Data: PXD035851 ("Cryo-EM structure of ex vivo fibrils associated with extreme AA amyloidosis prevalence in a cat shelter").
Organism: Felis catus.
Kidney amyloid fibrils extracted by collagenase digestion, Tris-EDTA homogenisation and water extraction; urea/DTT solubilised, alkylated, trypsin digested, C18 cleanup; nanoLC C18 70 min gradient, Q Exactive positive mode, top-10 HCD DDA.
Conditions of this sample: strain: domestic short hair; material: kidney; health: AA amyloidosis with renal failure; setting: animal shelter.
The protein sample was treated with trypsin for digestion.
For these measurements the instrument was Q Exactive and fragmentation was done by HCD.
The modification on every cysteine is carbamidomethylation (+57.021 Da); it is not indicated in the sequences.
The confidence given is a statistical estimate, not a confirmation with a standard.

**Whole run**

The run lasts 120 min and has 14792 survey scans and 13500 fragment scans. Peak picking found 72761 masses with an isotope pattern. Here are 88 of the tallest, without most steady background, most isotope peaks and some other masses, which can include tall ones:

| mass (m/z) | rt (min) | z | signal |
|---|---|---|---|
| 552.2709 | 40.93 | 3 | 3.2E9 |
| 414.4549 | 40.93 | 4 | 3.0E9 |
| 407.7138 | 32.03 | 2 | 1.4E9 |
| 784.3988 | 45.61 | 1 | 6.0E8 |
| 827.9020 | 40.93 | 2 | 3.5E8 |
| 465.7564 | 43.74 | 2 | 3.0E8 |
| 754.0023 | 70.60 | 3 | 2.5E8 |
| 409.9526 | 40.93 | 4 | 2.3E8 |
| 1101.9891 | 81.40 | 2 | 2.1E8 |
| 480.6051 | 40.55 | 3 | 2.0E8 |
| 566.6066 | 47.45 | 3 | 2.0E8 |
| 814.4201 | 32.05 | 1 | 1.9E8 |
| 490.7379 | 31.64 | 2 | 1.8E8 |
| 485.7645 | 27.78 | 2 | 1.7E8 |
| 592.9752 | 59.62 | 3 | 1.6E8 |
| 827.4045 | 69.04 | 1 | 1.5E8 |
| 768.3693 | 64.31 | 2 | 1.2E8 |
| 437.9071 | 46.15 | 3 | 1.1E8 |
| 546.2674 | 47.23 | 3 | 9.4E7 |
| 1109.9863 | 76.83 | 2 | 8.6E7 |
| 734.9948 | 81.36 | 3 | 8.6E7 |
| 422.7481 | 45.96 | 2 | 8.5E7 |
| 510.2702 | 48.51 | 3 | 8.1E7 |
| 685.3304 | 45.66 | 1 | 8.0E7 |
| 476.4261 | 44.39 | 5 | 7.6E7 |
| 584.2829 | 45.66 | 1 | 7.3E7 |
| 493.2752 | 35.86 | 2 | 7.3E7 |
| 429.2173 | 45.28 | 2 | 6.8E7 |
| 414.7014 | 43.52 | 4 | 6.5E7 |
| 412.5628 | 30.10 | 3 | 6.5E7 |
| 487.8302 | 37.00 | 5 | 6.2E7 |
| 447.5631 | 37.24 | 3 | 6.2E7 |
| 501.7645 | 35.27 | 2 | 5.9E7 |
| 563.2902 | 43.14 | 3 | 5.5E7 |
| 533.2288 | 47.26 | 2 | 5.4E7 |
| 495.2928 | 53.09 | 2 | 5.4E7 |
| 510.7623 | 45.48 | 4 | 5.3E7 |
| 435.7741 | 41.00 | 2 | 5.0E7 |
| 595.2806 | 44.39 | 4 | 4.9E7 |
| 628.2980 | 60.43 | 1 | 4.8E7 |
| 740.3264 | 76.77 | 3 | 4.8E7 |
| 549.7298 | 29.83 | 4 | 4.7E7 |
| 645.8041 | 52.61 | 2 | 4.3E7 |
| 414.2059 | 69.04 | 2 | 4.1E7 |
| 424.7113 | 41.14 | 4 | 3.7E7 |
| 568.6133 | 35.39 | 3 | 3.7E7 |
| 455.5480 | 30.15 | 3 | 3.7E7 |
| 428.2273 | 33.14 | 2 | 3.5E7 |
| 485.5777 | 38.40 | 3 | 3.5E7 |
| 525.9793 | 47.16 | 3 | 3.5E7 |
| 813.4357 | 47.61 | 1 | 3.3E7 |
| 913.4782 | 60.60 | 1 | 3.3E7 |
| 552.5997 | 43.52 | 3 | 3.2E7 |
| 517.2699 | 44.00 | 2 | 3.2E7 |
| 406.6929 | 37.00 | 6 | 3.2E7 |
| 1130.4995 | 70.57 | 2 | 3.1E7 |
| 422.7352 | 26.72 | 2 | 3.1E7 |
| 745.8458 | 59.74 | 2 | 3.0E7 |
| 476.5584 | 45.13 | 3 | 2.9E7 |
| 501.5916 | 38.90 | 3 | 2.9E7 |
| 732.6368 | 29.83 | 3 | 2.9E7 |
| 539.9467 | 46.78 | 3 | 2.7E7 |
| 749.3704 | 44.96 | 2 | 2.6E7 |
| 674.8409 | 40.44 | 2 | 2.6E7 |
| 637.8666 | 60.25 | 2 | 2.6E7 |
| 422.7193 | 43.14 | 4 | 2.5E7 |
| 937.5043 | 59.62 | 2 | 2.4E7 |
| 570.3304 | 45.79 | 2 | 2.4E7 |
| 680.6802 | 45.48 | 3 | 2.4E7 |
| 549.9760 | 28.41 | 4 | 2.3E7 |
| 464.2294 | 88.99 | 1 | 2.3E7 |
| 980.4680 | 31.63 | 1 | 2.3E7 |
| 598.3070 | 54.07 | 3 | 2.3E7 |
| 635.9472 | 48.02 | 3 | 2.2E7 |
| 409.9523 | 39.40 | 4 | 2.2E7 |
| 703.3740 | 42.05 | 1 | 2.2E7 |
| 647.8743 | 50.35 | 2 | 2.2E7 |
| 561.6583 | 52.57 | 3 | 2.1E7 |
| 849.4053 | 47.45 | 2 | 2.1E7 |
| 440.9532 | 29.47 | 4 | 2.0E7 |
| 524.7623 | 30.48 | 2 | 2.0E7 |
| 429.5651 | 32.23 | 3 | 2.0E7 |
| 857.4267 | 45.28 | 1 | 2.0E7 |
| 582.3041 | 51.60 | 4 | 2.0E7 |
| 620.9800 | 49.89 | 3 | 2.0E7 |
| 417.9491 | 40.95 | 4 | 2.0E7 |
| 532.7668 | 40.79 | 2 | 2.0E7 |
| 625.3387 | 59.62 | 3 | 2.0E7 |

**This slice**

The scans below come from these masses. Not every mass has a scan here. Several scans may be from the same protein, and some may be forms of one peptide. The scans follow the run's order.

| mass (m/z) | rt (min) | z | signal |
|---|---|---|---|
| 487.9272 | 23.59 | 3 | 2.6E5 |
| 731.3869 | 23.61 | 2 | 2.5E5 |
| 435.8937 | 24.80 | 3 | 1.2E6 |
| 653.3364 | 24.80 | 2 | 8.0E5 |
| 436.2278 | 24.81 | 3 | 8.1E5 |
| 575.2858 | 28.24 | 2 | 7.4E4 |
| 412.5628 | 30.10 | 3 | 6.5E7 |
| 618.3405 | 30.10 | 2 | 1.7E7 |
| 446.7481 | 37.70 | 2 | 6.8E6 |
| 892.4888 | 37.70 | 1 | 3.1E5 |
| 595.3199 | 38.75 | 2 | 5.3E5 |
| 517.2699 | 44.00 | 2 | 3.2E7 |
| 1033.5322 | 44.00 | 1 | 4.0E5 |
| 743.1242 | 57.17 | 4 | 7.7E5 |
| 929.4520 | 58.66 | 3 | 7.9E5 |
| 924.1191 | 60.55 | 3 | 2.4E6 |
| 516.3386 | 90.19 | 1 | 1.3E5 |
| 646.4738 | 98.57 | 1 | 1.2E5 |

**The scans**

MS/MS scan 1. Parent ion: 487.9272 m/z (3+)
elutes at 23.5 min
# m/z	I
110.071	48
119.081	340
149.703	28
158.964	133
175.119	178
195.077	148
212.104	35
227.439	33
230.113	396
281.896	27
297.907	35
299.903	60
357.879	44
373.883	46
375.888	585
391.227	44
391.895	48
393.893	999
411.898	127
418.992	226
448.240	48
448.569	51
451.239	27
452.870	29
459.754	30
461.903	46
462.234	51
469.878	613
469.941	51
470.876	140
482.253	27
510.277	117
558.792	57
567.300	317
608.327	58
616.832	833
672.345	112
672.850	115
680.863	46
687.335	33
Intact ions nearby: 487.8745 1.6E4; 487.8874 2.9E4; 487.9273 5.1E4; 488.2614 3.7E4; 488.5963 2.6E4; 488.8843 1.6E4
Peptide: TQVNTHAEHLRR
Estimated probability: 99%
From: Apolipoprotein A-IV (APOA4, M3W955)
Annotation:
mz,ion
175.119,y1
391.227,y6(2+)
459.754,y7(2+)
510.277,y8(2+)
567.300,y9(2+)
616.832,y10(2+)
680.863,y11(2+)
230.113,b2
451.239,y7-NH3(2+)
672.345,y11-NH3(2+)
212.104,b2-H2O
482.253,precursor-NH3(3+)
110.071,H immonium
672.850,y11-NH3(2+) 13C

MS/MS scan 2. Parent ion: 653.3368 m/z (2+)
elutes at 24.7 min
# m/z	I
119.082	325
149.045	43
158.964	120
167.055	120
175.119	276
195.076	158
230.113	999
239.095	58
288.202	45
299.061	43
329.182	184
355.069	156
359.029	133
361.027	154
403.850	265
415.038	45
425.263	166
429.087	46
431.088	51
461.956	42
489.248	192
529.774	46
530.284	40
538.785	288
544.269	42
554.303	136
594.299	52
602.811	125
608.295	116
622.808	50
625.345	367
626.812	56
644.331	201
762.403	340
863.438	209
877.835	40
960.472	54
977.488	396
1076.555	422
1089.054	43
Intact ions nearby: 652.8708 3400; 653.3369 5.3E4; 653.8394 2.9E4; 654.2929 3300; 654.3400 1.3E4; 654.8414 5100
Relative to scan 1, the neutral mass is about 156.10 Da lighter. Recurring here: that scan's b2 and y1. Shifted by that mass, divided by the ion's charge: that scan's y9(2+) to 489.248 (y8(2+) here), y10(2+) to 538.785 (y9(2+) here), y11(2+) to 602.811 (y10(2+) here).
Peptide: TQVNTHAEHLR
Estimated probability: 99%
From: Apolipoprotein A-IV (APOA4, M3W955)
Annotation:
mz,ion
175.119,y1
288.202,y2
425.263,y3
554.303,y4
625.345,y5
762.403,y6
863.438,y7
977.488,y8
489.248,y8(2+)
1076.555,y9
538.785,y9(2+)
602.811,y10(2+)
230.113,b2
329.182,b3
544.269,b5
960.472,y8-NH3
529.774,y9-H2O(2+)
594.299,y10-NH3(2+)
644.331,precursor-H2O(2+)

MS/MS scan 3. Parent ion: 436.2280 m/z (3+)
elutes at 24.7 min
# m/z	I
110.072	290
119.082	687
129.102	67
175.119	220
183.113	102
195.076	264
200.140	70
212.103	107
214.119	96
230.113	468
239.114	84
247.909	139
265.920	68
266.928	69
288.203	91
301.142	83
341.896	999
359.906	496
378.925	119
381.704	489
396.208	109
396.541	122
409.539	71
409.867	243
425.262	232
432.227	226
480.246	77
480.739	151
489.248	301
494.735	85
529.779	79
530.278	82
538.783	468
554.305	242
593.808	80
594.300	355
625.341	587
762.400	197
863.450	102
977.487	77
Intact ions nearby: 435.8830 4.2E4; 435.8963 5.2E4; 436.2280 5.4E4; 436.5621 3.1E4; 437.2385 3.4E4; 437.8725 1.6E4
Peptide: TQVNTHAEHLR with an M+1 precursor
Estimated probability: 99%
From: Apolipoprotein A-IV (APOA4, M3W955)
Annotation:
mz,ion
175.119,y1
288.203,y2
425.262,y3
554.305,y4
625.341,y5
762.400,y6
381.704,y6(2+)
863.450,y7
432.227,y7(2+)
977.487,y8
489.248,y8(2+)
538.783,y9(2+)
230.113,b2
480.246,y8-H2O(2+)
480.739,y8-NH3(2+)
529.779,y9-H2O(2+)
593.808,y10-H2O(2+)
594.300,y10-NH3(2+)
212.103,b2-H2O
214.119,int VN
239.114,int TH
110.072,H immonium
530.278,y9-H2O(2+) 13C

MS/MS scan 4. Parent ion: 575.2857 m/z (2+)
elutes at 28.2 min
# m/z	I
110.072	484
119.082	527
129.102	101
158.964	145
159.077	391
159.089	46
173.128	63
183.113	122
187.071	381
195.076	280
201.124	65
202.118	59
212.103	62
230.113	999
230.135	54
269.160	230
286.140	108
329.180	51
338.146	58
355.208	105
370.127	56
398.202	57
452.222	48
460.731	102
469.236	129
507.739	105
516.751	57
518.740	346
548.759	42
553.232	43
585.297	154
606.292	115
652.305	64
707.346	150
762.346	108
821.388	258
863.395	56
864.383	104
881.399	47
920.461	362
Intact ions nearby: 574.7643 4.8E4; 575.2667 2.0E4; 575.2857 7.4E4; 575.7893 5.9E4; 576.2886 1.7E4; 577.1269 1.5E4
Compared with scan 2, this peptide measures about 156.10 Da lighter. The peaks in common include scan 2's b2 and b3. Moved by the same mass: scan 2's y3 to 269.160 (y2 here), y4 to 398.202 (y3 here), y5 to 469.236 (y4 here), y6 to 606.292 (y5 here), y7 to 707.346 (y6 here).
Peptide: TQVNTHAEHL
Estimated probability: 99%
From: Apolipoprotein A-IV (APOA4, M3W955)
Annotation:
mz,ion
269.160,y2
398.202,y3
469.236,y4
606.292,y5
707.346,y6
821.388,y7
920.461,y8
460.731,y8(2+)
230.113,b2
329.180,b3
881.399,b8
452.222,y8-NH3(2+)
212.103,b2-H2O
863.395,b8-H2O
864.383,b8-NH3
202.118,a2
338.146,int HAE
110.072,H immonium

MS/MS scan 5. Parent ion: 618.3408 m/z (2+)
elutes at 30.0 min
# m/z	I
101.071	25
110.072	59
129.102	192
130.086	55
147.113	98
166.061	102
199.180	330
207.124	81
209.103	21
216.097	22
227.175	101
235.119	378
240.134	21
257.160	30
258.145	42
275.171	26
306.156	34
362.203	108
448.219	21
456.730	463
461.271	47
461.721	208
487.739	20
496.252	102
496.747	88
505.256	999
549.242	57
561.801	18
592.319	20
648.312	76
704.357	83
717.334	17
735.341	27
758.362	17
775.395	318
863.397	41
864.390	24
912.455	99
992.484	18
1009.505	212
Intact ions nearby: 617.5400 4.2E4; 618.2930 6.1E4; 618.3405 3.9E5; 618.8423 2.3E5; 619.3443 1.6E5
Peptide: LLPHANEVSQK
Estimated probability: 99%
From: Apolipoprotein A-IV (APOA4, M3W955)
Annotation:
mz,ion
147.113,y1
275.171,y2
362.203,y3
461.271,y4
704.357,y6
912.455,y8
456.730,y8(2+)
1009.505,y9
505.256,y9(2+)
561.801,y10(2+)
227.175,b2
129.102,y1-H2O
130.086,y1-NH3
257.160,y2-H2O
258.145,y2-NH3
758.362,y7-NH3
448.219,y8-NH3(2+)
992.484,y9-NH3
496.252,y9-H2O(2+)
496.747,y9-NH3(2+)
199.180,a2
207.124,int PH-CO
209.103,int HA
216.097,int SQ
235.119,int PH
306.156,int PHA
549.242,int PHANE
648.312,int PHANEV
101.071,Q immonium
110.072,H immonium

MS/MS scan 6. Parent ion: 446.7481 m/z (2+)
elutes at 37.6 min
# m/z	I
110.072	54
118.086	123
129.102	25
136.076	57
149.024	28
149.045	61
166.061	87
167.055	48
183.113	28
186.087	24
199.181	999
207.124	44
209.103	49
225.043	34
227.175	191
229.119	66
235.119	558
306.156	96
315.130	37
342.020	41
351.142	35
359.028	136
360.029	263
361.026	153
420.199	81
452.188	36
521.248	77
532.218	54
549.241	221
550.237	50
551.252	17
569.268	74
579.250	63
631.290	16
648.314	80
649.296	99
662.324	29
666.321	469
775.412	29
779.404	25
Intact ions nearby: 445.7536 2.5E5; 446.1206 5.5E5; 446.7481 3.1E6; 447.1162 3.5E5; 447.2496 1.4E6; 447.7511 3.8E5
Against scan 5, this peptide measures about 343.19 Da lighter. Recurring here: scan 5's b2. Moved by the same mass: scan 5's y4 to 118.086 (y1 here), y8 to 569.268 (y5 here), y9 to 666.321 (y6 here).
Peptide: LLPHANEV
Estimated probability: 98%
From: Apolipoprotein A-IV (APOA4, M3W955)
Annotation:
mz,ion
118.086,y1
569.268,y5
666.321,y6
779.404,y7
227.175,b2
775.412,b7
229.119,y2-H2O
648.314,y6-H2O
649.296,y6-NH3
199.181,a2
186.087,int AN
207.124,int PH-CO
209.103,int HA
235.119,int PH
306.156,int PHA
315.130,int ANE
420.199,int PHAN
452.188,int HANE
549.241,int PHANE
110.072,H immonium

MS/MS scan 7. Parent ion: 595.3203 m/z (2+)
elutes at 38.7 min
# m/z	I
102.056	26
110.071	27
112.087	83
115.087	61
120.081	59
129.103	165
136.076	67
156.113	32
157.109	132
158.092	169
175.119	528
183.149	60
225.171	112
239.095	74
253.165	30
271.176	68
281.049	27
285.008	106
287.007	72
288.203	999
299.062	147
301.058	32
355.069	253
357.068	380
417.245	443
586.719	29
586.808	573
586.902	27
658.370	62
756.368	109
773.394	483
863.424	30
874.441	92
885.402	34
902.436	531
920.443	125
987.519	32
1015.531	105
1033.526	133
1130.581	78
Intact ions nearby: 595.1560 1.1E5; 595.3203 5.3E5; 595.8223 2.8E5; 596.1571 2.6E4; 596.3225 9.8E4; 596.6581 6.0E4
Peptide: RLGPYADELR
Estimated probability: 99%
From: Apolipoprotein A-IV (APOA4, M3W955)
Annotation:
mz,ion
175.119,y1
288.203,y2
417.245,y3
863.424,y7
920.443,y8
1033.526,y9
658.370,b6
773.394,b7
902.436,b8
157.109,y1-H2O
158.092,y1-NH3
271.176,y2-NH3
253.165,b2-NH3
756.368,b7-NH3
885.402,b8-NH3
874.441,a8
586.808,precursor-NH3(2+)
102.056,E immonium
112.087,R-NH3 immonium
136.076,Y immonium

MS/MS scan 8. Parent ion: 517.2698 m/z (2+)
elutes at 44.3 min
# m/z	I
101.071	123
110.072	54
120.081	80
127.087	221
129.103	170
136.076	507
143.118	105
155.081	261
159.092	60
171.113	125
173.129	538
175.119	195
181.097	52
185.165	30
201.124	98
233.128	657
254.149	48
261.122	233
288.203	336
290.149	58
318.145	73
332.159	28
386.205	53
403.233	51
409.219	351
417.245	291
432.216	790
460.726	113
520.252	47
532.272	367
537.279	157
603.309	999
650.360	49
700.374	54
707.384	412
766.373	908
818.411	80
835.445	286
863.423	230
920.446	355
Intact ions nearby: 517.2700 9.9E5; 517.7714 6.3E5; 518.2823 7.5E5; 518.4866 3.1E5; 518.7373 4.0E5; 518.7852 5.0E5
Relative to scan 7, this peptide measures about 156.10 Da lighter. The peaks in common include scan 7's y1, y2, y3, y7 and y8.
Peptide: LGPYADELR
Estimated probability: 99%
From: Apolipoprotein A-IV (APOA4, M3W955)
Annotation:
mz,ion
175.119,y1
288.203,y2
417.245,y3
532.272,y4
603.309,y5
766.373,y6
863.423,y7
432.216,y7(2+)
920.446,y8
460.726,y8(2+)
171.113,b2
143.118,a2
127.087,int GP-CO
155.081,int GP
233.128,int PY-CO
261.122,int PY
318.145,int GPY
332.159,int PYA
136.076,Y immonium

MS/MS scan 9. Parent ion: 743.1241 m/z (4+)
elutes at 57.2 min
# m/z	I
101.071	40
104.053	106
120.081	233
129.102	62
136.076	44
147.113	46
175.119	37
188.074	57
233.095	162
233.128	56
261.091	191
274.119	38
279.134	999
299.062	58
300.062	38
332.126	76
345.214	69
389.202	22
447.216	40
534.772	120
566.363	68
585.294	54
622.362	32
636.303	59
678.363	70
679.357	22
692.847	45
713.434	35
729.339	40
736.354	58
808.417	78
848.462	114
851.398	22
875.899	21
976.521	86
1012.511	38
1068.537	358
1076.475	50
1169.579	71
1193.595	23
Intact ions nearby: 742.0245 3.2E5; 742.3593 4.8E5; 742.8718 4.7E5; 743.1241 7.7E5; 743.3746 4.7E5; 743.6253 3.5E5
Peptide: MEAVLRENVDNLQSSLTPYADEFKAK with an M+1 precursor
Estimated probability: 90%
From: Apolipoprotein A-IV (APOA4, M3W955)
Annotation:
mz,ion
147.113,y1
622.362,y5
808.417,y7
1068.537,y9
534.772,y9(2+)
1169.579,y10
585.294,y10(2+)
261.091,b2
332.126,b3
636.303,b11(2+)
692.847,b12(2+)
129.102,y1-H2O
233.095,a2
389.202,int SSLT
101.071,Q immonium
104.053,M immonium
120.081,F immonium
136.076,Y immonium

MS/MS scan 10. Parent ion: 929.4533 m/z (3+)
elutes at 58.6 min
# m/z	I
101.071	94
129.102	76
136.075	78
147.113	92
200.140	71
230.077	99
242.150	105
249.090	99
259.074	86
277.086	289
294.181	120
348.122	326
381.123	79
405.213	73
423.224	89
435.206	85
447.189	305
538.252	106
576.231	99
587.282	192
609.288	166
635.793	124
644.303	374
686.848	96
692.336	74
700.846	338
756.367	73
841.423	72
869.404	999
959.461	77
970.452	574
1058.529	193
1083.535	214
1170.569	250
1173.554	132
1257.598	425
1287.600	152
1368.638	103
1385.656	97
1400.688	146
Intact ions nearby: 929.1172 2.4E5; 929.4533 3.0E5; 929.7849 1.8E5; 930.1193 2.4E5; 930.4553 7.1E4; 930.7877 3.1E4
Peptide: M[+15.9949]EAVLRENVDNLQSSLTPYADEFK with an M+1 precursor
Estimated probability: 99%
From: Apolipoprotein A-IV (APOA4, M3W955)
Annotation:
mz,ion
147.113,y1
294.181,y2
423.224,y3
538.252,y4
609.288,y5
869.404,y7
435.206,y7(2+)
970.452,y8
1083.535,y9
1170.569,y10
1257.598,y11
1385.656,y12
277.086,b2
348.122,b3
447.189,b4
959.461,b8
1058.529,b9
1173.554,b10
587.282,b10(2+)
1287.600,b11
644.303,b11(2+)
1400.688,b12
700.846,b12(2+)
129.102,y1-H2O
405.213,y3-H2O
1368.638,y12-NH3
259.074,b2-H2O
635.793,b11-NH3(2+)
692.336,b12-NH3(2+)
756.367,b13-NH3(2+)
249.090,a2
230.077,int DN
242.150,int LQ
576.231,int PYADE
101.071,Q immonium
136.075,Y immonium

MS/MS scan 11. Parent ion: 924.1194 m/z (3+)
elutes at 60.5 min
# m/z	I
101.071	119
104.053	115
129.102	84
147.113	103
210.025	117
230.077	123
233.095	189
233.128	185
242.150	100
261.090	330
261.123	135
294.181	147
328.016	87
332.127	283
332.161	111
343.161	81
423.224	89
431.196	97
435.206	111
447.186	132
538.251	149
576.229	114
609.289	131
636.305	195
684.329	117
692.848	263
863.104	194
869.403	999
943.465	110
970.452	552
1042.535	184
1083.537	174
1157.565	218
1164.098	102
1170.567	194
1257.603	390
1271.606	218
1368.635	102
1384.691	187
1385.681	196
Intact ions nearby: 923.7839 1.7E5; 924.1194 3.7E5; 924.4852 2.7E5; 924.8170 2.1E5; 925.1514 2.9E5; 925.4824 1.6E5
Peptide: MEAVLRENVDNLQSSLTPYADEFK with an M+1 precursor
Estimated probability: 99%
From: Apolipoprotein A-IV (APOA4, M3W955)
Annotation:
mz,ion
147.113,y1
294.181,y2
423.224,y3
538.251,y4
609.289,y5
869.403,y7
435.206,y7(2+)
970.452,y8
1083.537,y9
1170.567,y10
1257.603,y11
261.090,b2
332.127,b3
431.196,b4
943.465,b8
1042.535,b9
1157.565,b10
1271.606,b11
636.305,b11(2+)
1384.691,b12
692.848,b12(2+)
129.102,y1-H2O
1368.635,y12-NH3
684.329,b12-NH3(2+)
233.095,a2
230.077,int DN
233.128,int PY-CO
242.150,int LQ
261.123,int PY
332.161,int PYA
343.161,int ENV
447.186,int PYAD
576.229,int PYADE
101.071,Q immonium
104.053,M immonium

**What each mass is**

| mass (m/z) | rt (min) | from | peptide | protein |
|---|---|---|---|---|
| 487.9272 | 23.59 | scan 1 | TQVNTHAEHLRR | APOA4 |
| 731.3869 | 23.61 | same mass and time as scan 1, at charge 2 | TQVNTHAEHLRR | APOA4 |
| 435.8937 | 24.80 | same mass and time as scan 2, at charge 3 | TQVNTHAEHLR | APOA4 |
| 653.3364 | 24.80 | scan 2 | TQVNTHAEHLR | APOA4 |
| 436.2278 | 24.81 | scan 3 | TQVNTHAEHLR with an M+1 precursor | APOA4 |
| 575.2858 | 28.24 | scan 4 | TQVNTHAEHL | APOA4 |
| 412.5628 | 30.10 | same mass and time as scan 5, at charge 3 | LLPHANEVSQK | APOA4 |
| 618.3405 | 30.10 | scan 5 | LLPHANEVSQK | APOA4 |
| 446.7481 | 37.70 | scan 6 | LLPHANEV | APOA4 |
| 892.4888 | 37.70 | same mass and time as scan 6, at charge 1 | LLPHANEV | APOA4 |
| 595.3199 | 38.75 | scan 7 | RLGPYADELR | APOA4 |
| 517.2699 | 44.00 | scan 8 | LGPYADELR | APOA4 |
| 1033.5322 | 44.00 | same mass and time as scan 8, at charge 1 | LGPYADELR | APOA4 |
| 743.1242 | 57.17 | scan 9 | MEAVLRENVDNLQSSLTPYADEFKAK with an M+1 precursor | APOA4 |
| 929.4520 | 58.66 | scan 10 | M[+15.9949]EAVLRENVDNLQSSLTPYADEFK with an M+1 precursor | APOA4 |
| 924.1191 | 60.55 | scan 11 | MEAVLRENVDNLQSSLTPYADEFK with an M+1 precursor | APOA4 |
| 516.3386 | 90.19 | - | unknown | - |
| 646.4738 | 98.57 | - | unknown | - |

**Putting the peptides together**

- Scans 1, 2, 3, 4, 5, 6, 7, 8, 9, 10 and 11: 9 peptides of Apolipoprotein A-IV (APOA4, M3W955). These scans cover residues 113-123, 134-155 and 164-189 of its 382 residues.